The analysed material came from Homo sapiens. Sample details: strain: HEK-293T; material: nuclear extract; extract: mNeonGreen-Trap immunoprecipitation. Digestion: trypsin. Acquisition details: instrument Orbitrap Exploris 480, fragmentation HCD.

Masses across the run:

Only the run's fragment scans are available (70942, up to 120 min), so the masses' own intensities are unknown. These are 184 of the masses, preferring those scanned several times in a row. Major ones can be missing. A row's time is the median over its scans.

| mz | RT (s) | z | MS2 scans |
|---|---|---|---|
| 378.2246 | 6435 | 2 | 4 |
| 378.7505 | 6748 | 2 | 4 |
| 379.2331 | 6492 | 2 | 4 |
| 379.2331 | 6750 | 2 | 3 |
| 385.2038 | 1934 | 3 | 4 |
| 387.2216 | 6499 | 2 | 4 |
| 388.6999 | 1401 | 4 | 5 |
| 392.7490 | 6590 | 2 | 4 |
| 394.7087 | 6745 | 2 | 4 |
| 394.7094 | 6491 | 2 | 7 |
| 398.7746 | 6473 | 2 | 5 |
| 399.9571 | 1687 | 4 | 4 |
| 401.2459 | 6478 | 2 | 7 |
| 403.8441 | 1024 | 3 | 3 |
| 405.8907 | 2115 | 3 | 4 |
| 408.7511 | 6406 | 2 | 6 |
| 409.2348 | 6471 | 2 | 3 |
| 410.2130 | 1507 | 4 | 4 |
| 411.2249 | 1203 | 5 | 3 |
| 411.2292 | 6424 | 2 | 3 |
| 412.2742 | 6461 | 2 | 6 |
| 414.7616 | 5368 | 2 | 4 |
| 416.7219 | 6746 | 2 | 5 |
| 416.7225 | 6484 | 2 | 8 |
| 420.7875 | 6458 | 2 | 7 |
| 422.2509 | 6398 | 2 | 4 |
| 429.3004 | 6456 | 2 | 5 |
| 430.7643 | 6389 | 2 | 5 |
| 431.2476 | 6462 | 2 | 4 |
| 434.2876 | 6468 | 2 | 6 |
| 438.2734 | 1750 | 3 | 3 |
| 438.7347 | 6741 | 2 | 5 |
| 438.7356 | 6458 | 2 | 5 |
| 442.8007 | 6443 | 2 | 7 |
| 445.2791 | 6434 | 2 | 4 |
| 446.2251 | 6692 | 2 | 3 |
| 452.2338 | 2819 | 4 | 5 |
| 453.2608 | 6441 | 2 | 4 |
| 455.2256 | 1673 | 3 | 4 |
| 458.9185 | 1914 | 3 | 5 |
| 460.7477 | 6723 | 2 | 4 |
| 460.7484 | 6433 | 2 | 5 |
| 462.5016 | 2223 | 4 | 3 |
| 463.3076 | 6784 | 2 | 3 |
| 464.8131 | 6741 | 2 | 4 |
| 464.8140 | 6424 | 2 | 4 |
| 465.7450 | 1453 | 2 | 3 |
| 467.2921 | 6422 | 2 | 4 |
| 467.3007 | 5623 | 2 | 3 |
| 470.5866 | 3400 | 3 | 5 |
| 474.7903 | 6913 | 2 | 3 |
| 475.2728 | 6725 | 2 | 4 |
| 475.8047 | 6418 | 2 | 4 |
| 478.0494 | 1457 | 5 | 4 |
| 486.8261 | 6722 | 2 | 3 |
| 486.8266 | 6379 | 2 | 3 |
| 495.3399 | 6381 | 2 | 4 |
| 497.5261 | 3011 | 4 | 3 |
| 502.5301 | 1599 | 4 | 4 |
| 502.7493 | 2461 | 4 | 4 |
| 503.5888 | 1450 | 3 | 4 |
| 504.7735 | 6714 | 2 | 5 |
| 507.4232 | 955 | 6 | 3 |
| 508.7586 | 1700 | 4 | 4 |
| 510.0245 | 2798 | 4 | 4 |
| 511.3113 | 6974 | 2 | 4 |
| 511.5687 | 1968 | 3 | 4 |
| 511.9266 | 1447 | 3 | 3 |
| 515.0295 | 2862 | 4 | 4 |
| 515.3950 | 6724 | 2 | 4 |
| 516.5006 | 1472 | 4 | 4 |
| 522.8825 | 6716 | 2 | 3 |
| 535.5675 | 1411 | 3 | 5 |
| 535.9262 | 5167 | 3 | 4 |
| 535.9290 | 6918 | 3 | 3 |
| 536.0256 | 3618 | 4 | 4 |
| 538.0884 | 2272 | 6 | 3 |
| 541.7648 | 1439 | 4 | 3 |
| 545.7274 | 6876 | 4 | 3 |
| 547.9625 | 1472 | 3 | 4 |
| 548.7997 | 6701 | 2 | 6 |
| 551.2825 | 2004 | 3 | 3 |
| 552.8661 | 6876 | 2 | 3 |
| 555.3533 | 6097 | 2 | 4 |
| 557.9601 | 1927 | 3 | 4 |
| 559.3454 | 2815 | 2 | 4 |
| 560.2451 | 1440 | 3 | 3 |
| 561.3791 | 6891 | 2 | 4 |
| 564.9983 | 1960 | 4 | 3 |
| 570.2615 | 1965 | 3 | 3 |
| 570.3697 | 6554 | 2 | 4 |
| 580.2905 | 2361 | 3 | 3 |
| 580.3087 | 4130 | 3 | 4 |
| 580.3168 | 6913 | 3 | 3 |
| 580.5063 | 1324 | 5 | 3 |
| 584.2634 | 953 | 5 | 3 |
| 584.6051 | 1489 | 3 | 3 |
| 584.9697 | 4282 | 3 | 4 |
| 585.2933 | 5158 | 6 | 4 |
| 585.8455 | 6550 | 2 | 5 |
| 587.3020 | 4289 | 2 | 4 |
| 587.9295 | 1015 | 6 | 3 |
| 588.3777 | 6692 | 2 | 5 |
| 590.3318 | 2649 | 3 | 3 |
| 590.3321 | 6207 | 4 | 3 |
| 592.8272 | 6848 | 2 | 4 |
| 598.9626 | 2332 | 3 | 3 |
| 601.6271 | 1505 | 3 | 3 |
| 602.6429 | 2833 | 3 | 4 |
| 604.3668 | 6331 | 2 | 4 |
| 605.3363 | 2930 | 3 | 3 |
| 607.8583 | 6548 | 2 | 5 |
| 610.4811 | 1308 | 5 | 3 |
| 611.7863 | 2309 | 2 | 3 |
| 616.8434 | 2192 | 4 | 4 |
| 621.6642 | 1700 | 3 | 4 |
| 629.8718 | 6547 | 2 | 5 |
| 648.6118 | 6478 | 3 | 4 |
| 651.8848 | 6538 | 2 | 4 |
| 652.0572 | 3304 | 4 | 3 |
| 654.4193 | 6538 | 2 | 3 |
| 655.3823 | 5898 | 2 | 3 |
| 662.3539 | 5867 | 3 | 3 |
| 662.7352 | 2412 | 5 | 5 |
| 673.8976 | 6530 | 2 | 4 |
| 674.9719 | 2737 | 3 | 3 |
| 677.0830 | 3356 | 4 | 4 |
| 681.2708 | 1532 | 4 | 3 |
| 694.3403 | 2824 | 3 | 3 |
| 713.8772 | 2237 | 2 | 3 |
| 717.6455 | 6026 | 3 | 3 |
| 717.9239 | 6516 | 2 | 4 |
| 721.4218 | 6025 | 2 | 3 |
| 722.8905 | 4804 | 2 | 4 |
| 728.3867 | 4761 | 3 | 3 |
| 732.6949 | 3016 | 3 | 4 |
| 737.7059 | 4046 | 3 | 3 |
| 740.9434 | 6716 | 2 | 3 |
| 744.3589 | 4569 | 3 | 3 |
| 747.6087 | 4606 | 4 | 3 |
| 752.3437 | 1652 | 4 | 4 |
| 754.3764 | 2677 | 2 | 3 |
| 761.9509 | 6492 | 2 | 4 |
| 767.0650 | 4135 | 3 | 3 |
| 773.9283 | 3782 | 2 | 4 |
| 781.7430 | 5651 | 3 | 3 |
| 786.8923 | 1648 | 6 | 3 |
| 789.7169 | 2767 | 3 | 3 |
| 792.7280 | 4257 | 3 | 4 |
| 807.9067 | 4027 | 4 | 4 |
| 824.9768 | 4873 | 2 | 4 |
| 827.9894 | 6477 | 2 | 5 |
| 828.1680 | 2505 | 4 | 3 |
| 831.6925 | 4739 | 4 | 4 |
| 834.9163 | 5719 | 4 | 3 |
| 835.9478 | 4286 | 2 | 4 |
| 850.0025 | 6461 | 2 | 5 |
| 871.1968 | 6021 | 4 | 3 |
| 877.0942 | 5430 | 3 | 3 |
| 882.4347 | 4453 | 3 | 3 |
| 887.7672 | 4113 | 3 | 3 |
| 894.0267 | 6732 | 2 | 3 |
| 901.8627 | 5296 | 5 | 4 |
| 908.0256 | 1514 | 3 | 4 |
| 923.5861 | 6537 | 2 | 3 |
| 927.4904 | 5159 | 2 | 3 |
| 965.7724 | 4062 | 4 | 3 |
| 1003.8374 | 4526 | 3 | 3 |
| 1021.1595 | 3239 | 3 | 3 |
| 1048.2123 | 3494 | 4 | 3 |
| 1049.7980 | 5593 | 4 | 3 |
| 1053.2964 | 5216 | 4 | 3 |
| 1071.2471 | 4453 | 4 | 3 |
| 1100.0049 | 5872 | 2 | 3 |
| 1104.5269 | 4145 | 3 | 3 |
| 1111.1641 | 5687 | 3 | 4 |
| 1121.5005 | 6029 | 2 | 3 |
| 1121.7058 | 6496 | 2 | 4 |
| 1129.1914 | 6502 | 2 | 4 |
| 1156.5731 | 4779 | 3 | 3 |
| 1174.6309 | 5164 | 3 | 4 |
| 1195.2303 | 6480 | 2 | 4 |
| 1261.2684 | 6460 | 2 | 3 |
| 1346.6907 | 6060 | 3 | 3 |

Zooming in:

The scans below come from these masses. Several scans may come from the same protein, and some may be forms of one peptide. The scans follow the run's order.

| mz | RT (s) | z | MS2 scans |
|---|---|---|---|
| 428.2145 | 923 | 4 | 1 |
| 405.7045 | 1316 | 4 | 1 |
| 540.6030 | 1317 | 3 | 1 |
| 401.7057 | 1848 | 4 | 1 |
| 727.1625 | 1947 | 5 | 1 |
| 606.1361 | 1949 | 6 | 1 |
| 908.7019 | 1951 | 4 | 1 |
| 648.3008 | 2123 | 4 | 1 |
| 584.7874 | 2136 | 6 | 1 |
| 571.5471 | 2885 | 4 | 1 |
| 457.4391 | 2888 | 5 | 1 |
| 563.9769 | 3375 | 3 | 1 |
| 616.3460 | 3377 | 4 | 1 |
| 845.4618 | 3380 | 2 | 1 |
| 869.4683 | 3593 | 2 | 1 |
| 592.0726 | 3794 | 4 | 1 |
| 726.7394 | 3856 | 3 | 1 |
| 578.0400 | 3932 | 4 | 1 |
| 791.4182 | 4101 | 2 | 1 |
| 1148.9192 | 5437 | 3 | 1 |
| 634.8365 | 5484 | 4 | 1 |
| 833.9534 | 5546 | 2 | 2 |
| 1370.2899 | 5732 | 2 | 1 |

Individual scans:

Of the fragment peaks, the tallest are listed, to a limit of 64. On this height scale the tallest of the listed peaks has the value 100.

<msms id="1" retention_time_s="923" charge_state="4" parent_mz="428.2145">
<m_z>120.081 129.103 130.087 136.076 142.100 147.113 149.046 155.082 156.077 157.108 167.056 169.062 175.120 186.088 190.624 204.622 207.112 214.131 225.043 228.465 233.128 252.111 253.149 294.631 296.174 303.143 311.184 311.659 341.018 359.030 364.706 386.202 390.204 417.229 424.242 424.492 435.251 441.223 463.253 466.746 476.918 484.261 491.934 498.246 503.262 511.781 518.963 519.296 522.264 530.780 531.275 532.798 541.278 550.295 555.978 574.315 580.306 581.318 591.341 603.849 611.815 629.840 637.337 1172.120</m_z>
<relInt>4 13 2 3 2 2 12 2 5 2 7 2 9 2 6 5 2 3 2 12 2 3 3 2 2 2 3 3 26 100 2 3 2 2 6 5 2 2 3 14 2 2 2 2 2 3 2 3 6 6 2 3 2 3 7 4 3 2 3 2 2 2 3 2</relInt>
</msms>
Rank 1: GQNHNVQGFHPYRR
Confidence in the match: 99%
From: DAZ-associated protein 1 (DAZAP1, Q96EP5)
Matched peaks: 175.120: y(1) +R, 591.341: y(4) +PYR, 296.174: y(4)^2, 364.706: y(5)^2 +H, 466.746: y(7)^2 +GF, 530.780: y(8)^2 +Q, 580.306: y(9)^2 +V, 637.337: y(10)^2 +N, 186.088: b(2) +GQ, 157.108: y(1)-18, 574.315: y(4)-17, 522.264: y(8)-17^2, 169.062: b(2)-17, 120.081: imm F, 136.076: imm Y

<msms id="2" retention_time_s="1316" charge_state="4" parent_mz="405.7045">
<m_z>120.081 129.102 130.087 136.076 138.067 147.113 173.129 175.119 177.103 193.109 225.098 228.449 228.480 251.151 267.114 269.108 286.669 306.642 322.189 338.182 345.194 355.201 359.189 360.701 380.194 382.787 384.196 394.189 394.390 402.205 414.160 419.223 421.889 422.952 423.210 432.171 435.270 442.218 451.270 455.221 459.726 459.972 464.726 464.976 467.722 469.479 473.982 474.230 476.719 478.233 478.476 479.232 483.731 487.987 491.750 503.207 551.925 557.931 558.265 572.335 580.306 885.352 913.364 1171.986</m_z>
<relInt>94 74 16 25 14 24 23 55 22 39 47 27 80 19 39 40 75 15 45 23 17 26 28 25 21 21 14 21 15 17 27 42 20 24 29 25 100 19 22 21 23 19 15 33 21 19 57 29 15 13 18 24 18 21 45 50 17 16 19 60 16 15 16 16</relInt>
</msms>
Rank 1: HSLLEHM[Oxidation]SLHSGQK
Confidence in the match: 90%
From: Zinc finger and BTB domain-containing protein 24 (ZBTB24, O43167)
Matched peaks: 147.113: y(1) +K, 419.223: y(4) +SGQ, 225.098: b(2) +HS, 338.182: b(3) +L, 451.270: b(4) +L, 580.306: b(5) +E, 359.189: b(6)^2 +H, 129.102: y(1)-18, 130.087: y(1)-17, 402.205: y(4)-17
Looks chimeric with: HMYAHSGEHHLFR, charge 4, m/z 406.19; its peaks: 175.119: y(1), 269.108: b(2), 322.189: y(2), 432.171: b(3), 435.270: y(3), 503.207: b(4), 913.364: b(8)

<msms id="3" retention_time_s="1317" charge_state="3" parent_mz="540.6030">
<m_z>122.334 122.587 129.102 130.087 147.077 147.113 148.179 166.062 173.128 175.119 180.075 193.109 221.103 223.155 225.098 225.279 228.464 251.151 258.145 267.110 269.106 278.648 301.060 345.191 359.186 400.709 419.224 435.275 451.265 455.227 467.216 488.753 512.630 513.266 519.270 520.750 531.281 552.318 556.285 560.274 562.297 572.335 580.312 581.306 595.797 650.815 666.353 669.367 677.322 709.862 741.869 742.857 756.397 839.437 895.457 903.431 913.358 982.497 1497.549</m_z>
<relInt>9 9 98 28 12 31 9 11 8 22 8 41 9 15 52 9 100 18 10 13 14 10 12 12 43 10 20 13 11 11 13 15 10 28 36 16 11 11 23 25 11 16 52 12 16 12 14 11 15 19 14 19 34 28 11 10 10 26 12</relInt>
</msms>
The same neutral mass as scan 2, at another charge and at about the same time. Shared peaks include that scan's b(2), b(4), b(5), b(6)^2, y(1) and y(4).
Rank 1: HSLLEHM[Oxidation]SLHSGQK
Confidence in the match: 99%
From: Zinc finger and BTB domain-containing protein 24 (ZBTB24, O43167)
Matched peaks: 147.113: y(1) +K, 419.224: y(4) +SGQ, 556.285: y(5) +H, 278.648: y(5)^2, 669.367: y(6) +L, 756.397: y(7) +S, 903.431: y(8) +M[Oxidation], 520.750: y(9)^2 +H, 741.869: y(13)^2, 225.098: b(2) +HS, 451.265: b(4) +LL, 580.312: b(5) +E, 359.186: b(6)^2 +H, 129.102: y(1)-18, 130.087: y(1)-17, 258.145: y(2)-17, 839.437: y(8)-64, 488.753: y(9)-64^2, 562.297: b(5)-18, 467.216: b(8)-18^2, 519.270: precursor-64^3

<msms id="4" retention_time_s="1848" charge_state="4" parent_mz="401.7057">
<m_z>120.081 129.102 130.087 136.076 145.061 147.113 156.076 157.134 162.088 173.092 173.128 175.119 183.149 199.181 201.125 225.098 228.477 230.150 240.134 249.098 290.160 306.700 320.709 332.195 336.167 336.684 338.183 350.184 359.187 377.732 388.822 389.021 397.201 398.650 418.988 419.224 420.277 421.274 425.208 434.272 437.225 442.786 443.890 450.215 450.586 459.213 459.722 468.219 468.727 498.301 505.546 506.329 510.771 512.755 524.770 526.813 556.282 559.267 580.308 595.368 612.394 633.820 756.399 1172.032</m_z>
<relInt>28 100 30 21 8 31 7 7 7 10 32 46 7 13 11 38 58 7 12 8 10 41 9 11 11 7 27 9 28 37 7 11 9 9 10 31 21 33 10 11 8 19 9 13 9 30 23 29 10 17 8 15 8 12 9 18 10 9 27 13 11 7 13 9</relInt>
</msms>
Compared with scan 3, this peptide measures about 15.99 Da lighter. The peaks in common include that scan's b(2), b(5), b(6)^2, y(1), y(4), y(5) and y(7). Shifted by that mass, divided by the ion's charge: scan 3's y(9)^2 to 512.755.
Rank 1: HSLLEHMSLHSGQK
Confidence in the match: 99%
From: Zinc finger and BTB domain-containing protein 24 (ZBTB24, O43167)
Matched peaks: 147.113: y(1) +K, 332.195: y(3) +GQ, 419.224: y(4) +S, 556.282: y(5) +H, 756.399: y(7) +SL, 512.755: y(9)^2 +HM, 633.820: y(11)^2 +LE, 225.098: b(2) +HS, 338.183: b(3) +L, 580.308: b(5) +LE, 359.187: b(6)^2 +H, 468.219: b(8)^2 +MS, 524.770: b(9)^2 +L, 350.184: b(9)^3, 443.890: b(12)^3 +HSG, 129.102: y(1)-18, 130.087: y(1)-17, 459.213: b(8)-18^2, 397.201: precursor-18^4

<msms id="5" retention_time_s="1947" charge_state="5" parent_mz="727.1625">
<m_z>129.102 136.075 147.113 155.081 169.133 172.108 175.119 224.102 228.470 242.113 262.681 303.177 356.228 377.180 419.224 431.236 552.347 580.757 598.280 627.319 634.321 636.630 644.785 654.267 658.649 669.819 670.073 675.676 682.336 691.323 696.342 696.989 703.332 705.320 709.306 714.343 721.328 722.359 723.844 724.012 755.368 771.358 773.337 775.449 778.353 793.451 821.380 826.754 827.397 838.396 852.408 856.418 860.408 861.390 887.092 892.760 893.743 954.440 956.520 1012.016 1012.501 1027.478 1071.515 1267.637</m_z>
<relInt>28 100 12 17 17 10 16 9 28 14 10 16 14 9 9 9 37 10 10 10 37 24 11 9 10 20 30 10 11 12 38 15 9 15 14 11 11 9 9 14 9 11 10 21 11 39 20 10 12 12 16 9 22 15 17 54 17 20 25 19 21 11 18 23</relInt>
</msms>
Rank 1: KLNPVPGSYPTQSCHPHLSPSHPVSQTQHASGQK
Confidence in the match: 90%
From: Rhomboid domain-containing protein 2 (RHBDD2, Q6NTF9)
Matched peaks: 147.113: y(1) +K, 419.224: y(4) +SGQ, 627.319: y(6) +HA, 755.368: y(7) +Q, 856.418: y(8) +T, 1071.515: y(10) +SQ, 1267.637: y(12) +PV, 634.321: y(12)^2, 838.396: y(16)^2, 1012.016: y(19)^2 +PHL, 860.408: y(24)^3, 892.760: y(25)^3 +P, 1027.478: y(29)^3, 356.228: b(3) +KLN, 552.347: b(5) +PV, 793.451: b(8) +PGS, 956.520: b(9) +Y, 129.102: y(1)-18, 775.449: b(8)-18, 155.081: int. PG, 224.102: int. PGS-18, 242.113: int. PGS, 654.267: int. PTQSCH, 136.075: imm Y

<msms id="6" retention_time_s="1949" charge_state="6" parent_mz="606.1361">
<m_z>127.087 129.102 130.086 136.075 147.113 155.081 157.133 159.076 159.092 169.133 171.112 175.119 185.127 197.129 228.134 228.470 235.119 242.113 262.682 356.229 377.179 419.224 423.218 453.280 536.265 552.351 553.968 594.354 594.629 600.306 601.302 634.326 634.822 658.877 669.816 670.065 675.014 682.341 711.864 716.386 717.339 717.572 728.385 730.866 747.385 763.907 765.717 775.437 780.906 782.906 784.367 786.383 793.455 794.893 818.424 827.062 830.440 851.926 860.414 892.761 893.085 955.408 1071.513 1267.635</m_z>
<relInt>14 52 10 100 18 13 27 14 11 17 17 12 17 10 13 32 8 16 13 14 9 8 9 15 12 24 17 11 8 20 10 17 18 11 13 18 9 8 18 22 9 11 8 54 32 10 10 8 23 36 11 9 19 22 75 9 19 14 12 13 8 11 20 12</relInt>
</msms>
Same neutral mass as scan 5, at another charge and at about the same time. Shared peaks include that scan's b(8), y(1), y(4), y(10), y(12), y(12)^2, y(24)^3 and y(25)^3.
Rank 1: KLNPVPGSYPTQSCHPHLSPSHPVSQTQHASGQK
Confidence in the match: 90%
From: Rhomboid domain-containing protein 2 (RHBDD2, Q6NTF9)
Matched peaks: 147.113: y(1) +K, 419.224: y(4) +SGQ, 1071.513: y(10), 536.265: y(10)^2, 1267.635: y(12) +PV, 634.326: y(12)^2, 423.218: y(12)^3, 794.893: y(15)^2 +PSH, 675.014: y(19)^3, 860.414: y(24)^3, 892.761: y(25)^3 +P, 356.229: b(3) +KLN, 453.280: b(4) +P, 552.351: b(5) +V, 793.455: b(8) +PGS, 129.102: y(1)-18, 130.086: y(1)-17, 786.383: y(15)-17^2, 775.437: b(8)-18, 242.113: int. PGS, 601.302: int. PVPGSY, 136.075: imm Y, 634.822: y(12)^2 iso1

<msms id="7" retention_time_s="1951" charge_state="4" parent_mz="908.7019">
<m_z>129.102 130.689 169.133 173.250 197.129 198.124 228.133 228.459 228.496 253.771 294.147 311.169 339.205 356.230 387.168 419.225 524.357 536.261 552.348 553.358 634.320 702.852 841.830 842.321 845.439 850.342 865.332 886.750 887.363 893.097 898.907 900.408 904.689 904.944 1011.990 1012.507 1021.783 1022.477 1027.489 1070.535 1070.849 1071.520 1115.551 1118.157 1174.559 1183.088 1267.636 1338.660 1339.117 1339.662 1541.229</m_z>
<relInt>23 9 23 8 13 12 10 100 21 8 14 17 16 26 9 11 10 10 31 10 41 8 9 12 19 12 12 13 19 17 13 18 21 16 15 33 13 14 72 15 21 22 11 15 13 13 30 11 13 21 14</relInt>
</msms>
Same neutral mass as scan 5, in a different charge state and at about the same time. The peaks in common include that scan's b(3), b(5), y(4), y(10), y(12), y(12)^2 and y(29)^3.
Rank 1: KLNPVPGSYPTQSCHPHLSPSHPVSQTQHASGQK
Confidence in the match: 60%
Other possibilities: none of these, probability 40%
From: Rhomboid domain-containing protein 2 (RHBDD2, Q6NTF9), if the peptide is right
Matched peaks: 419.225: y(4), 1071.520: y(10), 536.261: y(10)^2, 1267.636: y(12) +PV, 634.320: y(12)^2, 702.852: y(13)^2 +H, 1011.990: y(19)^2, 1338.660: y(25)^2, 1027.489: y(29)^3, 356.230: b(3) +KLN, 552.348: b(5) +PV, 1183.088: b(22)^2, 129.102: y(1)-18, 339.205: b(3)-17, 1174.559: b(22)-17^2, 524.357: a(5), 311.169: int. NPV

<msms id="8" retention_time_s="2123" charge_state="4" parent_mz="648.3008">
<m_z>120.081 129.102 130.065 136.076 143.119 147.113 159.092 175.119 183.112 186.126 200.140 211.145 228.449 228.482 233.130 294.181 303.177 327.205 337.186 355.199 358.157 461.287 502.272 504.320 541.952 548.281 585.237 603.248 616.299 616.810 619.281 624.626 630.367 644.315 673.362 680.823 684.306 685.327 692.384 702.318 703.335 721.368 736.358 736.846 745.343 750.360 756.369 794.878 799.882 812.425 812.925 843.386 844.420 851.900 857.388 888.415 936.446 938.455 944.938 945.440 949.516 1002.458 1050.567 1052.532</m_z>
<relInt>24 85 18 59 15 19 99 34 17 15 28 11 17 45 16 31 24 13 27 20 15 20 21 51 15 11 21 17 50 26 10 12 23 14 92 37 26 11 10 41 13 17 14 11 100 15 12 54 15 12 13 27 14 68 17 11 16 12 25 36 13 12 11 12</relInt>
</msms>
Rank 1: GYHGSTVWNVEEHRYGASQEQR
Confidence in the match: 90%
From: Protein O-mannosyl-transferase 1 (POMT1, Q9Y6A1)
Matched peaks: 175.119: y(1) +R, 303.177: y(2) +Q, 616.299: y(10)^2, 680.823: y(11)^2 +E, 745.343: y(12)^2 +E, 794.878: y(13)^2 +V, 851.900: y(14)^2 +N, 944.938: y(15)^2 +W, 358.157: b(3) +GYH, 603.248: b(6) +GST, 702.318: b(7) +V, 888.415: b(8) +W, 1002.458: b(9) +N, 843.386: y(14)-17^2, 585.237: b(6)-18, 684.306: b(7)-18, 136.076: imm Y, 159.092: imm W, 945.440: y(15)^2 iso1

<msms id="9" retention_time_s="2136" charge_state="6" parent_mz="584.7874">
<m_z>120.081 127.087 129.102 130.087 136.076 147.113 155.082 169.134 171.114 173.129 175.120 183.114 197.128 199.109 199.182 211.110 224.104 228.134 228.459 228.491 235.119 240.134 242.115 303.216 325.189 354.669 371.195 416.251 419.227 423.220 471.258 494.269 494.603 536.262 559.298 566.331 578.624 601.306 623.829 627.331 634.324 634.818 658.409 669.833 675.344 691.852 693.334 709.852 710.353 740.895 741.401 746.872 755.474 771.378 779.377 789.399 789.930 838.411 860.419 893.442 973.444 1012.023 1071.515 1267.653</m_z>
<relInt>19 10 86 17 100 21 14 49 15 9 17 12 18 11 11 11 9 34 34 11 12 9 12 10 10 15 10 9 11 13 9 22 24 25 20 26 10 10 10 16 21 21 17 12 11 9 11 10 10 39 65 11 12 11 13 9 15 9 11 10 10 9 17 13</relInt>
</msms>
Compared with scan 6, the neutral mass is about 128.09 Da lighter. Shared peaks include that scan's y(1), y(4), y(10), y(10)^2, y(12), y(12)^2, y(12)^3 and y(24)^3. Moved by the same mass: scan 6's b(3) to 228.134 (b(2) here), b(4) to 325.189 (b(3) here).
Rank 1: LNPVPGSYPTQSCHPHLSPSHPVSQTQHASGQK
Confidence in the match: 90%
From: Rhomboid domain-containing protein 2 (RHBDD2, Q6NTF9)
Matched peaks: 147.113: y(1) +K, 419.227: y(4) +SGQ, 627.331: y(6) +HA, 1071.515: y(10), 536.262: y(10)^2, 1267.653: y(12) +PV, 634.324: y(12)^2, 423.220: y(12)^3, 838.411: y(16)^2, 1012.023: y(19)^2 +PHL, 860.419: y(24)^3, 228.134: b(2) +LN, 325.189: b(3) +P, 129.102: y(1)-18, 130.087: y(1)-17, 211.110: b(2)-17, 224.104: int. PGS-18, 242.115: int. PGS, 136.076: imm Y

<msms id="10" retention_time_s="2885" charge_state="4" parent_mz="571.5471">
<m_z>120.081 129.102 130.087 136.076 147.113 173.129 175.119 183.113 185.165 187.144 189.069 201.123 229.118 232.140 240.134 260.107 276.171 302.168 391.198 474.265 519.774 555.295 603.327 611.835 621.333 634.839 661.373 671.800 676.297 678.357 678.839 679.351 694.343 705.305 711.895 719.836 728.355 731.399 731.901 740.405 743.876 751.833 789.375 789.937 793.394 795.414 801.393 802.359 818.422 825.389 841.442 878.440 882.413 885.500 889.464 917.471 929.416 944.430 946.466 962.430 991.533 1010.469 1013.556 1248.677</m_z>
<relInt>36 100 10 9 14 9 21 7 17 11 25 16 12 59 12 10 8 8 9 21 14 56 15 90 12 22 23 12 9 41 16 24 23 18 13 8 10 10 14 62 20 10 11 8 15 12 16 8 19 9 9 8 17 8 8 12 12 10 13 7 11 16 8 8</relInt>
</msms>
Rank 1: FKDPNCVGTVLASRPHTLDGR
Confidence in the match: 99%
From: DAZ-associated protein 1 (DAZAP1, Q96EP5)
Matched peaks: 175.119: y(1) +R, 232.140: y(2) +G, 795.414: y(7), 519.774: y(9)^2 +SR, 555.295: y(10)^2 +A, 611.835: y(11)^2 +L, 661.373: y(12)^2 +V, 711.895: y(13)^2 +T, 740.405: y(14)^2 +G, 789.937: y(15)^2 +V, 841.442: y(16)^2 +C, 276.171: b(2) +FK, 391.198: b(3) +D, 705.305: b(6) +PNC, 603.327: y(11)-17^2, 731.399: y(14)-18^2, 889.464: y(17)-18^2, 944.430: b(9)-18, 173.129: int. TV-28, 183.113: int. TV-18, 201.123: int. TV, 229.118: int. LD, 120.081: imm F, 731.901: y(14)-18^2 iso1
Looks chimeric with: MGAGM[Oxidation]GFGLER, charge 2, m/z 571.26; its peaks: 189.069: b(2), 260.107: b(3), 474.265: y(4), 621.333: y(5), 678.357: y(6), 825.389: y(7), 882.413: y(8), 1010.469: y(10)

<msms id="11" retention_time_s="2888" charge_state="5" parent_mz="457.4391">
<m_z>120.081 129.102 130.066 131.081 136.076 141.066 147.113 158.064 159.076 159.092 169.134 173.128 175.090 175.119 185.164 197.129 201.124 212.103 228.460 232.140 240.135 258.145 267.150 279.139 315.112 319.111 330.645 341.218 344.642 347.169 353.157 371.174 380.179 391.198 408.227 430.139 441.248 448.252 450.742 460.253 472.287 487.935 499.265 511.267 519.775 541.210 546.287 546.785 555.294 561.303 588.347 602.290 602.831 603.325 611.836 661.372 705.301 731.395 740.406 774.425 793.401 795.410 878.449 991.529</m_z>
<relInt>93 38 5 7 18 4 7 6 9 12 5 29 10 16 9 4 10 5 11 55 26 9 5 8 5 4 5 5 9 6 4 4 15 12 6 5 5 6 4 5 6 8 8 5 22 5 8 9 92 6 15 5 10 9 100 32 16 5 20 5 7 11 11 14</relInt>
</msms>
The same neutral mass as scan 10, at another charge and at about the same time. The peaks in common include scan 10's y(1), y(2), y(7), y(9)^2, y(10)^2, y(11)^2, y(12)^2 and y(14)^2.
Rank 1: FKDPNCVGTVLASRPHTLDGR
Confidence in the match: 99%
From: DAZ-associated protein 1 (DAZAP1, Q96EP5)
Matched peaks: 175.119: y(1) +R, 232.140: y(2) +G, 347.169: y(3) +D, 460.253: y(4) +L, 561.303: y(5) +T, 795.410: y(7) +PH, 519.775: y(9)^2 +SR, 555.294: y(10)^2 +A, 611.836: y(11)^2 +L, 408.227: y(11)^3, 661.372: y(12)^2 +V, 441.248: y(12)^3, 740.406: y(14)^2 +GT, 391.198: b(3) +FKD, 602.290: b(5) +PN, 705.301: b(6) +C, 353.157: b(6)^2, 511.267: y(9)-17^2, 546.287: y(10)-18^2, 546.785: y(10)-17^2, 602.831: y(11)-18^2, 603.325: y(11)-17^2, 731.395: y(14)-18^2, 344.642: b(6)-17^2, 131.081: int. GT-28, 141.066: int. GT-18, 159.076: int. GT, 173.128: int. TV-28, 201.124: int. TV, 212.103: int. PN, 240.135: int. VGT-18, 258.145: int. VGT, 315.112: int. PNC, 430.139: int. DPNC, 120.081: imm F

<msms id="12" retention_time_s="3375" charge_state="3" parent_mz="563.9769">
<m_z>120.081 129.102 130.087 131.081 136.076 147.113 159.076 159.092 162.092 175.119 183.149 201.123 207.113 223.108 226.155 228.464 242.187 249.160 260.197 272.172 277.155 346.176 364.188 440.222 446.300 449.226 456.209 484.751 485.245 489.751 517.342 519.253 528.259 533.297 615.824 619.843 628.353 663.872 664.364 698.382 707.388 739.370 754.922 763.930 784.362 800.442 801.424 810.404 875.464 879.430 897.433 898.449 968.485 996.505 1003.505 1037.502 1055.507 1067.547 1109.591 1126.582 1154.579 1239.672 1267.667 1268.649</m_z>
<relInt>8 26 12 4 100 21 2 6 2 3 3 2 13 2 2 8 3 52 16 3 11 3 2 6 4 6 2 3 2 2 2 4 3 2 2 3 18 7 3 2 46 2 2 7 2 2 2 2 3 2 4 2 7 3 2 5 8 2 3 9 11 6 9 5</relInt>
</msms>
Rank 1: YLSAPERDQLASVLK
Confidence in the match: 99%
From: Homeobox protein Nkx-2.5 (NKX2-5, P52952)
Matched peaks: 147.113: y(1) +K, 260.197: y(2) +L, 446.300: y(4) +SV, 628.353: y(11)^2, 663.872: y(12)^2 +A, 707.388: y(13)^2 +S, 763.930: y(14)^2 +L, 277.155: b(2) +YL, 364.188: b(3) +S, 129.102: y(1)-18, 130.087: y(1)-17, 242.187: y(2)-18, 619.843: y(11)-17^2, 698.382: y(13)-18^2, 754.922: y(14)-18^2, 346.176: b(3)-18, 249.160: a(2), 131.081: int. SA-28, 159.076: int. SA, 201.123: int. LS, 739.370: int. PERDQL, 136.076: imm Y

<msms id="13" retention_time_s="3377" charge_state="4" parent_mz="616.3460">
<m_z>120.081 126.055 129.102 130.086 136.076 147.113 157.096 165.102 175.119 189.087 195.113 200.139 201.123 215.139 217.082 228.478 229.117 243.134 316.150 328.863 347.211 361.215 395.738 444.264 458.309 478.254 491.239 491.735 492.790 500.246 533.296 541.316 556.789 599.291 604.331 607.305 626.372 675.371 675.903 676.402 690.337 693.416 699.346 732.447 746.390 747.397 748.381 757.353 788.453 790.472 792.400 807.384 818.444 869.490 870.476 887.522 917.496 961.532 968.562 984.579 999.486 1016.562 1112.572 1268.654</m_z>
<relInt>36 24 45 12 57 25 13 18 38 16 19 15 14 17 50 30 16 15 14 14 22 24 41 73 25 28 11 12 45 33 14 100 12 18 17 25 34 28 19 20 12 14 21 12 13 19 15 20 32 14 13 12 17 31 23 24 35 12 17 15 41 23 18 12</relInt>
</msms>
Rank 1: QRQDQTLELVGLPPPPPPPARR
Confidence in the match: 99%
From: Homeobox protein Nkx-2.5 (NKX2-5, P52952)
Matched peaks: 175.119: y(1) +R, 693.416: y(6), 347.211: y(6)^2, 790.472: y(7) +P, 395.738: y(7)^2, 887.522: y(8) +P, 444.264: y(8)^2, 984.579: y(9) +P, 492.790: y(9)^2, 328.863: y(9)^3, 541.316: y(10)^2 +P, 361.215: y(10)^3, 626.372: y(12)^2 +GL, 675.903: y(13)^2 +V, 732.447: y(14)^2 +L, 757.353: b(6), 999.486: b(8) +LE, 500.246: b(8)^2, 1112.572: b(9) +L, 556.789: b(9)^2, 1268.654: b(11) +VG, 788.453: y(15)-17^2, 1016.562: y(19)-18^2, 491.239: b(8)-18^2, 491.735: b(8)-17^2, 129.102: int. VG-28, 157.096: int. VG, 195.113: int. PP, 215.139: int. TL, 243.134: int. LE, 676.402: y(13)^2 iso1
Looks chimeric with: SEVELAAALSDK, charge 2, m/z 616.82; its peaks: 147.113: y(1), 217.082: b(2), 316.150: b(3), 533.296: y(5), 604.331: y(6), 675.371: y(7), 917.496: y(9)

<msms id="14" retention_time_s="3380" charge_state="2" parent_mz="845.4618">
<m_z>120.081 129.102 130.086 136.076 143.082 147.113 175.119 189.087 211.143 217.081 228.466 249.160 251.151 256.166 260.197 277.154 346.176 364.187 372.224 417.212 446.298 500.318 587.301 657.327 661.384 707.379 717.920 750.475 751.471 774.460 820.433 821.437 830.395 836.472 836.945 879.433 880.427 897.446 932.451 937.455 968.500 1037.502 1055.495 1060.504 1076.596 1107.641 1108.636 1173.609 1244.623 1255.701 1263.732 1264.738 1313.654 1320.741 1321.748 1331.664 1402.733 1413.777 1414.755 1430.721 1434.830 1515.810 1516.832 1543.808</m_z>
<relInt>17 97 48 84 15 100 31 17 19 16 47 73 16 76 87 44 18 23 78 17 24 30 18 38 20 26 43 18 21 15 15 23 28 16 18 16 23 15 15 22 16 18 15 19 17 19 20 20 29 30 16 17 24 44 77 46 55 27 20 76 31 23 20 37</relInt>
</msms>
Same neutral mass as scan 12, at another charge and at about the same time. Recurring here: scan 12's b(2), b(3), y(1), y(2), y(4) and y(13)^2.
Rank 1: YLSAPERDQLASVLK
Confidence in the match: 99%
From: Homeobox protein Nkx-2.5 (NKX2-5, P52952)
Matched peaks: 147.113: y(1) +K, 260.197: y(2) +L, 446.298: y(4) +SV, 1255.701: y(11), 1413.777: y(13) +SA, 707.379: y(13)^2, 277.154: b(2) +YL, 364.187: b(3) +S, 932.451: b(8), 1060.504: b(9) +Q, 1173.609: b(10) +L, 587.301: b(10)^2, 1244.623: b(11) +A, 1331.664: b(12) +S, 1430.721: b(13) +V, 1543.808: b(14) +L, 129.102: y(1)-18, 130.086: y(1)-17, 500.318: y(5)-17, 346.176: b(3)-18, 417.212: b(4)-18, 1313.654: b(12)-18, 657.327: b(12)-18^2, 249.160: a(2), 1402.733: a(13), 1515.810: a(14), 836.472: precursor-18^2, 836.945: precursor-17^2, 136.076: imm Y

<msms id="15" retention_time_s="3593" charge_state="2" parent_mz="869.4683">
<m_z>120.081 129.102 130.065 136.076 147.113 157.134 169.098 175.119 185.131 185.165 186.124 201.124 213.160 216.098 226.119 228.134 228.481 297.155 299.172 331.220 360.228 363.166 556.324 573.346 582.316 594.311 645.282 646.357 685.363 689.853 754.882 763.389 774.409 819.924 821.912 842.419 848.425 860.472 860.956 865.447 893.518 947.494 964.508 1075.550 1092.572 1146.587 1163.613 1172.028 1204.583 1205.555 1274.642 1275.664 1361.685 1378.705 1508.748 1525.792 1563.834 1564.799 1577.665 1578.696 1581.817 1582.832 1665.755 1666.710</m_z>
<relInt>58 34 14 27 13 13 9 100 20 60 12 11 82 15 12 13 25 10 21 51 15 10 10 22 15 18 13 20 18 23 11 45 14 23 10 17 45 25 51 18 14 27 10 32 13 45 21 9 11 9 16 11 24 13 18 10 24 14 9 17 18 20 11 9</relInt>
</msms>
Rank 1: VLFSQAQVYELERR
Confidence in the match: 99%
From: Homeobox protein Nkx-2.5 (NKX2-5, P52952) (or a close relative)
Matched peaks: 175.119: y(1) +R, 331.220: y(2) +R, 573.346: y(4) +LE, 865.447: y(6) +YE, 964.508: y(7) +V, 1092.572: y(8) +Q, 1163.613: y(9) +A, 582.316: y(9)^2, 1378.705: y(11) +SQ, 689.853: y(11)^2, 1525.792: y(12) +F, 763.389: y(12)^2, 819.924: y(13)^2 +L, 213.160: b(2) +VL, 360.228: b(3) +F, 646.357: b(6) +SQA, 774.409: b(7) +Q, 1563.834: b(13), 556.324: y(4)-17, 685.363: y(5)-17, 848.425: y(6)-17, 947.494: y(7)-17, 1075.550: y(8)-17, 1146.587: y(9)-17, 1274.642: y(10)-17, 1361.685: y(11)-17, 1508.748: y(12)-17, 754.882: y(12)-17^2, 185.165: a(2), 860.472: precursor-18^2, 860.956: precursor-17^2, 216.098: int. SQ, 228.134: int. QV, 299.172: int. AQV, 363.166: int. FSQ, 120.081: imm F, 136.076: imm Y

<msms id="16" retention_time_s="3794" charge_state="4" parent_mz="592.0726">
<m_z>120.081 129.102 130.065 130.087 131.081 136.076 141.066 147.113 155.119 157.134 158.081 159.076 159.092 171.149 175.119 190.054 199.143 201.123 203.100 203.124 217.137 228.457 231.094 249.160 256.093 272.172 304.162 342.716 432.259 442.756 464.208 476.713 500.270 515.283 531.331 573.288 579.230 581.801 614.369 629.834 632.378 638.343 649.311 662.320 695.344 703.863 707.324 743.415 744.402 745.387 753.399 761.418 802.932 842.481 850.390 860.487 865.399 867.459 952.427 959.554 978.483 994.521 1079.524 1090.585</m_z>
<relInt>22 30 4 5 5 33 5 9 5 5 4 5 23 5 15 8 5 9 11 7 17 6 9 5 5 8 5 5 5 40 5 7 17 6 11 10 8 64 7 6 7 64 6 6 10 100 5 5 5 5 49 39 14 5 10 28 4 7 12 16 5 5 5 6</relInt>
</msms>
Rank 1: KFGVVTEVVMIYDAEKQRPR
Confidence in the match: 99%
From: DAZ-associated protein 1 (DAZAP1, Q96EP5)
Matched peaks: 175.119: y(1) +R, 272.172: y(2) +P, 342.716: y(5)^2 +KQR, 442.756: y(7)^2 +AE, 500.270: y(8)^2 +D, 581.801: y(9)^2 +Y, 638.343: y(10)^2 +I, 703.863: y(11)^2 +M, 753.399: y(12)^2 +V, 802.932: y(13)^2 +V, 867.459: y(14)^2 +E, 432.259: b(4), 531.331: b(5) +V, 632.378: b(6) +T, 761.418: b(7) +E, 860.487: b(8) +V, 959.554: b(9) +V, 573.288: y(9)-17^2, 629.834: y(10)-17^2, 695.344: y(11)-17^2, 614.369: b(6)-18, 743.415: b(7)-18, 842.481: b(8)-18, 171.149: int. VV-28, 199.143: int. VV, 201.123: int. VT, 120.081: imm F, 136.076: imm Y
Looks chimeric with: KGTDIM[Oxidation]YTGTLDCWR, charge 3, m/z 592.61; its peaks: 464.208: y(3), 515.283: b(5), 579.230: y(4), 662.320: b(6), 850.390: y(7)

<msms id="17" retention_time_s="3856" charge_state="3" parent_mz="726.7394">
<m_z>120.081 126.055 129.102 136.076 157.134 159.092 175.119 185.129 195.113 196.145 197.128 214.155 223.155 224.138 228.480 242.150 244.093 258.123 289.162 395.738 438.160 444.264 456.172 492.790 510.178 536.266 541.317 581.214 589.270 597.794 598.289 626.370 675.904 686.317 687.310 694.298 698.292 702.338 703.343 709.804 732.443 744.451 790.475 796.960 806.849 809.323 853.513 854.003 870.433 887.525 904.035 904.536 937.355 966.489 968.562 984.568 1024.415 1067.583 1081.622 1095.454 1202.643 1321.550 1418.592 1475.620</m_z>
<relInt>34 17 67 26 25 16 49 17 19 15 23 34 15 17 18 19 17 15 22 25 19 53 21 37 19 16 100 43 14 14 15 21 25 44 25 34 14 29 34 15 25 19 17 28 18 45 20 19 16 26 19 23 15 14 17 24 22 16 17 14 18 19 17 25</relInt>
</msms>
Compared with scan 13, this peptide measures about 284.16 Da lighter. The peaks in common include that scan's y(8), y(8)^2, y(9), y(9)^2, y(10)^2, y(12)^2, y(13)^2 and y(14)^2.
Rank 1: QDQTLELVGLPPPPPPPARR
Confidence in the match: 99%
From: Homeobox protein Nkx-2.5 (NKX2-5, P52952)
Matched peaks: 175.119: y(1) +R, 790.475: y(7), 395.738: y(7)^2, 887.525: y(8) +P, 444.264: y(8)^2, 984.568: y(9) +P, 492.790: y(9)^2, 1081.622: y(10) +P, 541.317: y(10)^2, 626.370: y(12)^2 +GL, 675.904: y(13)^2 +V, 732.443: y(14)^2 +L, 796.960: y(15)^2 +E, 853.513: y(16)^2 +L, 904.035: y(17)^2 +T, 244.093: b(2) +QD, 456.172: b(4)-17, 698.292: b(6)-17, 966.489: b(9)-18, 904.536: y(17)^2 iso1
Looks chimeric with: QLIIVHGPPEASQDLAECCR, charge 3, m/z 727.03; its peaks: 242.150: b(2), 510.178: y(4), 581.214: y(5), 694.298: y(6), 809.323: y(7), 1024.415: y(9), 1095.454: y(10), 1321.550: y(12), 1475.620: y(14)

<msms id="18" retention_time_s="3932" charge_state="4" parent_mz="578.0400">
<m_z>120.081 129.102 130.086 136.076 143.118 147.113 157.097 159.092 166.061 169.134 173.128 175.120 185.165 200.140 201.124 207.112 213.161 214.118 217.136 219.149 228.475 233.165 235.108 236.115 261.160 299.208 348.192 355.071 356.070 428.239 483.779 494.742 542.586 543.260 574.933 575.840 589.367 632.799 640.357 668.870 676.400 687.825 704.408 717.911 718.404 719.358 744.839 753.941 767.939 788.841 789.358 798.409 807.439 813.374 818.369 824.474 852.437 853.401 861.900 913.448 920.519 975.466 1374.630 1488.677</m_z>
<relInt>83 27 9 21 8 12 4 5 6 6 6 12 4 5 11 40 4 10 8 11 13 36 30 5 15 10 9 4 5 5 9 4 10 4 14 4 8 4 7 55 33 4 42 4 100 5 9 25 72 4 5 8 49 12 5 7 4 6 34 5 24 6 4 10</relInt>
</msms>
Rank 1: IFVGGIPHNCGETELREYFK
Confidence in the match: 90%
From: DAZ-associated protein 1 (DAZAP1, Q96EP5)
Matched peaks: 147.113: y(1) +K, 428.239: y(6)^2, 1374.630: y(11), 687.825: y(11)^2, 1488.677: y(12) +N, 744.839: y(12)^2, 813.374: y(13)^2 +H, 542.586: y(13)^3, 861.900: y(14)^2 +P, 574.933: y(14)^3, 975.466: y(17)^2 +GGI, 261.160: b(2) +IF, 129.102: y(1)-18, 130.086: y(1)-17, 233.165: a(2), 214.118: int. VGG, 120.081: imm F, 136.076: imm Y
Looks chimeric with: SFIMSSTLIR, charge 2, m/z 577.81; its peaks: 175.120: y(1), 235.108: b(2), 348.192: b(3), 589.367: y(5), 676.400: y(6), 807.439: y(7), 920.519: y(8)

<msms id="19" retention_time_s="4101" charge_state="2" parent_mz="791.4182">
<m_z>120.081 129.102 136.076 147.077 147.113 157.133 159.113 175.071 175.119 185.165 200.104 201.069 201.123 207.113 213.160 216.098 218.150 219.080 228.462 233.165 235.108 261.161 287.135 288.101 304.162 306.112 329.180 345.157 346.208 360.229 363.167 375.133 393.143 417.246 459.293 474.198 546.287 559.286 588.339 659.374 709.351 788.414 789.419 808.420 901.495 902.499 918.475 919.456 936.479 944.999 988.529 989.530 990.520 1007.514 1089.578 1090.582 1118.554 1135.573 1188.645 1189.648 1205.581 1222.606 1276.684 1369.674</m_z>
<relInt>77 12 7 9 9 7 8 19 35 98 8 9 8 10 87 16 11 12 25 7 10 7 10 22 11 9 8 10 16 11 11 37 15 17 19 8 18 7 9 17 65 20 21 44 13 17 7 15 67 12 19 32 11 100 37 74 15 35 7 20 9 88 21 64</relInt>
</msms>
Compared with scan 15, the neutral mass is about 156.10 Da lighter. The peaks in common include scan 15's b(2), b(3) and y(1). Shifted by that mass: scan 15's y(4) to 417.246 (y(3) here), y(6) to 709.351 (y(5) here), y(7) to 808.420 (y(6) here), y(8) to 936.479 (y(7) here), y(9) to 1007.514 (y(8) here).
Rank 1: VLFSQAQVYELER
Confidence in the match: 99%
From: Homeobox protein Nkx-2.5 (NKX2-5, P52952) (or a close relative)
Matched peaks: 175.119: y(1) +R, 304.162: y(2) +E, 417.246: y(3) +L, 546.287: y(4) +E, 709.351: y(5) +Y, 808.420: y(6) +V, 936.479: y(7) +Q, 1007.514: y(8) +A, 1135.573: y(9) +Q, 1222.606: y(10) +S, 1369.674: y(11) +F, 213.160: b(2) +VL, 360.229: b(3) +F, 287.135: y(2)-17, 918.475: y(7)-18, 919.456: y(7)-17, 1118.554: y(9)-17, 559.286: y(9)-18^2, 1205.581: y(10)-17, 185.165: a(2), 200.104: int. QA, 207.113: int. FS-28, 216.098: int. SQ, 233.165: int. LF-28, 235.108: int. FS, 261.161: int. LF, 345.157: int. FSQ-18, 363.167: int. FSQ, 120.081: imm F, 136.076: imm Y
Looks chimeric with: SSMSVTSLEAELQAK, charge 2, m/z 790.90; its peaks: 147.113: y(1), 175.071: b(2), 218.150: y(2), 306.112: b(3), 346.208: y(3), 393.143: b(4), 459.293: y(4), 588.339: y(5), 659.374: y(6), 788.414: y(7), 901.495: y(8), 988.529: y(9), 1089.578: y(10), 1188.645: y(11)

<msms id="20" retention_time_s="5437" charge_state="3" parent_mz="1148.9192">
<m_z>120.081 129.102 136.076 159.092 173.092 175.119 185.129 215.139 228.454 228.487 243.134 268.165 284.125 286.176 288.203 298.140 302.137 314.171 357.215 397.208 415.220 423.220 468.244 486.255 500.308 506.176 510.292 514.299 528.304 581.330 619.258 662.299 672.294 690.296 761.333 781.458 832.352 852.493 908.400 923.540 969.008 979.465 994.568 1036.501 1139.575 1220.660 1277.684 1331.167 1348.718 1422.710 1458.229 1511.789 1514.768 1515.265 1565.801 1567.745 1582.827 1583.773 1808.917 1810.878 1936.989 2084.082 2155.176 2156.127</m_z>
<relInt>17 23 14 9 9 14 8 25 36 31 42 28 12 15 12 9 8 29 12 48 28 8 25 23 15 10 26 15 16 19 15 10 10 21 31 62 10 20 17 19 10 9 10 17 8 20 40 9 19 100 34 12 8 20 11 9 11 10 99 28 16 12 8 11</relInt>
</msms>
Rank 1: LEATLAPSSCMLAAFKPEAYAGPEAAAPGLPELR selected as M+2
Confidence in the match: 99%
From: Homeobox protein Nkx-2.5 (NKX2-5, P52952)
Matched peaks: 175.119: y(1) +R, 288.203: y(2) +L, 514.299: y(4) +PE, 781.458: y(7) +PGL, 852.493: y(8) +A, 923.540: y(9) +A, 994.568: y(10) +A, 1220.660: y(12) +PE, 1277.684: y(13) +G, 1348.718: y(14) +A, 1511.789: y(15) +Y, 1582.827: y(16) +A, 1808.917: y(18) +PE, 969.008: y(19)^2 +K, 2084.082: y(20) +F, 1422.710: y(28)^2, 1458.229: y(29)^2 +A, 1514.768: y(30)^2 +L, 243.134: b(2) +LE, 314.171: b(3) +A, 415.220: b(4) +T, 528.304: b(5) +L, 1565.801: y(16)-17, 397.208: b(4)-18, 510.292: b(5)-18, 581.330: b(6)-18, 215.139: a(2), 286.176: a(3), 500.308: a(5), 173.092: int. AT, 185.129: int. LA, 268.165: int. PGL, 284.125: int. GPE, 298.140: int. PEA, 302.137: int. EAT, 357.215: int. ATLA, 506.176: int. PSSCM, 619.258: int. PSSCML, 120.081: imm F, 136.076: imm Y, 1515.265: y(30)^2 iso1

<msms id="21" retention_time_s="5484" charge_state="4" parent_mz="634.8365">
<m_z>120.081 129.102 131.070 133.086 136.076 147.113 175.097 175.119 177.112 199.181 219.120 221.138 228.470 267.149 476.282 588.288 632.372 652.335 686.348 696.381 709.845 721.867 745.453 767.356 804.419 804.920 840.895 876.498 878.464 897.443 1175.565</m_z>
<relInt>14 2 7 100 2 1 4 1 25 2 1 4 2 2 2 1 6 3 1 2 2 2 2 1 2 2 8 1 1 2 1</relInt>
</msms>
Rank 1: LGEVEDARGFTPVAFAMLGVTTVR
Confidence in the match: 90%
From: Rhomboid domain-containing protein 2 (RHBDD2, Q6NTF9)
Matched peaks: 175.119: y(1) +R, 476.282: y(4) +TTV, 632.372: y(6) +GV, 745.453: y(7) +L, 876.498: y(8) +M, 1175.565: b(11), 588.288: b(11)^2, 686.348: b(13)^2 +PV, 721.867: b(14)^2 +A, 120.081: imm F

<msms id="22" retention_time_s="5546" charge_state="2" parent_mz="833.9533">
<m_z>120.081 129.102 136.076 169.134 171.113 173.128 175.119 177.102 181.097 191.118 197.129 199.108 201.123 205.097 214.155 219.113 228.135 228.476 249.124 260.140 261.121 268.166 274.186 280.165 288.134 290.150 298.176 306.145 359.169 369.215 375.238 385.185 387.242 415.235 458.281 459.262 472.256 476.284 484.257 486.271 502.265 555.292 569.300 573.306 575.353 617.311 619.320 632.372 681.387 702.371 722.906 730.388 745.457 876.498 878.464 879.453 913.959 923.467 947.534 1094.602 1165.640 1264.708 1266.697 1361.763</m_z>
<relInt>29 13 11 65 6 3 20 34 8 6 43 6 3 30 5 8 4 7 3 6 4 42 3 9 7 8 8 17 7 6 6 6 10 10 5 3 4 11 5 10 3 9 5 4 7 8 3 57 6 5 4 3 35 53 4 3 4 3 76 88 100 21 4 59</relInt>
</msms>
Against scan 21, the neutral mass is about 869.42 Da lighter. Recurring here: that scan's y(1), y(4), y(6), y(7) and y(8). Shifted by that mass: that scan's b(11) to 306.145 (b(3) here).
Rank 1: GFTPVAFAMLGVTTVR
Confidence in the match: 99%
From: Rhomboid domain-containing protein 2 (RHBDD2, Q6NTF9)
Matched peaks: 175.119: y(1) +R, 274.186: y(2) +V, 375.238: y(3) +T, 476.284: y(4) +T, 575.353: y(5) +V, 632.372: y(6) +G, 745.457: y(7) +L, 876.498: y(8) +M, 947.534: y(9) +A, 1094.602: y(10) +F, 1165.640: y(11) +A, 1264.708: y(12) +V, 1361.763: y(13) +P, 681.387: y(13)^2, 205.097: b(2) +GF, 306.145: b(3) +T, 502.265: b(5) +PV, 573.306: b(6) +A, 722.906: y(14)-18^2, 288.134: b(3)-18, 385.185: b(4)-18, 484.257: b(5)-18, 555.292: b(6)-18, 177.102: a(2), 169.134: int. PV-28, 171.113: int. VA, 173.128: int. VT-28, 181.097: int. TP-18, 191.118: int. AF-28, 197.129: int. PV, 199.108: int. TP, 201.123: int. VT, 219.113: int. AF, 249.124: int. FT, 268.166: int. PVA, 280.165: int. TPV-18, 290.150: int. AFA, 298.176: int. TPV, 369.215: int. TPVA, 415.235: int. PVAF, 486.271: int. PVAFA, 617.311: int. PVAFAM, 120.081: imm F

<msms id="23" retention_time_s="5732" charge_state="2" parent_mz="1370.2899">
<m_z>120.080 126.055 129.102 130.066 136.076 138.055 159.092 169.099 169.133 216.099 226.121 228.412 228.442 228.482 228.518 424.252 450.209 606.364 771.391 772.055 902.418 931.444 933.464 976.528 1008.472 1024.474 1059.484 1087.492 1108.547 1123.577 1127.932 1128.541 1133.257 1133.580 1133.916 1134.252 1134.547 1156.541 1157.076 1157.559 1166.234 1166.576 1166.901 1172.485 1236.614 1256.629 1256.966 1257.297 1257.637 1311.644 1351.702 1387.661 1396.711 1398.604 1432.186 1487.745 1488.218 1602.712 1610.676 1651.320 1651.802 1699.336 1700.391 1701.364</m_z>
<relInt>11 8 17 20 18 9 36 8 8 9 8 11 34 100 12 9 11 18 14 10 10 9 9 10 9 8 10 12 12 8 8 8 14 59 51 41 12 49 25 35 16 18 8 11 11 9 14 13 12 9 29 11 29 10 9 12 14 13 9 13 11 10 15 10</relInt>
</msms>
Rank 1: unidentified

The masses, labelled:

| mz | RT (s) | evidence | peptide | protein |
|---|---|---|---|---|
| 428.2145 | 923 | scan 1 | GQNHNVQGFHPYRR | DAZAP1 |
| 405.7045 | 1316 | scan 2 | HSLLEHM[Oxidation]SLHSGQK | ZBTB24 |
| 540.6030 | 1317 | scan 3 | HSLLEHM[Oxidation]SLHSGQK | ZBTB24 |
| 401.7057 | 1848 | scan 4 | HSLLEHMSLHSGQK | ZBTB24 |
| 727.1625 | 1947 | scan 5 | KLNPVPGSYPTQSCHPHLSPSHPVSQTQHASGQK | RHBDD2 |
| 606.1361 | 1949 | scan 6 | KLNPVPGSYPTQSCHPHLSPSHPVSQTQHASGQK | RHBDD2 |
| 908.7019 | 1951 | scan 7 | KLNPVPGSYPTQSCHPHLSPSHPVSQTQHASGQK (uncertain) | RHBDD2, if the peptide is right |
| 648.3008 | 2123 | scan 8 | GYHGSTVWNVEEHRYGASQEQR | POMT1 |
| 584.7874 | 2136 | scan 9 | LNPVPGSYPTQSCHPHLSPSHPVSQTQHASGQK | RHBDD2 |
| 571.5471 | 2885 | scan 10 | FKDPNCVGTVLASRPHTLDGR | DAZAP1 |
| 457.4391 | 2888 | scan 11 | FKDPNCVGTVLASRPHTLDGR | DAZAP1 |
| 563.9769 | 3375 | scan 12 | YLSAPERDQLASVLK | NKX2-5 |
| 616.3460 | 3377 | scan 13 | QRQDQTLELVGLPPPPPPPARR | NKX2-5 |
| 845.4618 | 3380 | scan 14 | YLSAPERDQLASVLK | NKX2-5 |
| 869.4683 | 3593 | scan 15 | VLFSQAQVYELERR | NKX2-5 (or a close relative) |
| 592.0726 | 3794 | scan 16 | KFGVVTEVVMIYDAEKQRPR | DAZAP1 |
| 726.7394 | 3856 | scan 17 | QDQTLELVGLPPPPPPPARR | NKX2-5 |
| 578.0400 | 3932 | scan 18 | IFVGGIPHNCGETELREYFK | DAZAP1 |
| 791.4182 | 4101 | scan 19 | VLFSQAQVYELER | NKX2-5 (or a close relative) |
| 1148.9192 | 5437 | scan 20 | LEATLAPSSCMLAAFKPEAYAGPEAAAPGLPELR selected as M+2 | NKX2-5 |
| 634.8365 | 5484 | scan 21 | LGEVEDARGFTPVAFAMLGVTTVR | RHBDD2 |
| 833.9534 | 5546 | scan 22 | GFTPVAFAMLGVTTVR | RHBDD2 |
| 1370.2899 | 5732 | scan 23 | unknown | - |

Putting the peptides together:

- Scans 1, 10, 11, 16 and 18: 4 peptides of DAZ-associated protein 1 (DAZAP1, Q96EP5). These scans cover residues 58-78, 115-154 and 394-407 of its 407 residues.
- Scans 5, 6, 9, 21 and 22: 4 peptides of Rhomboid domain-containing protein 2 (RHBDD2, Q6NTF9). These scans cover residues 126-149 and 246-279 of its 364 residues. Scan 7 may belong here too.
- Scans 12, 13, 14, 15, 17, 19 and 20: 6 peptides of Homeobox protein Nkx-2.5 (NKX2-5, P52952). These scans cover residues 37-70, 143-156, 162-176 and 196-217 of its 324 residues. 2 of the peptides could also come from a close relative.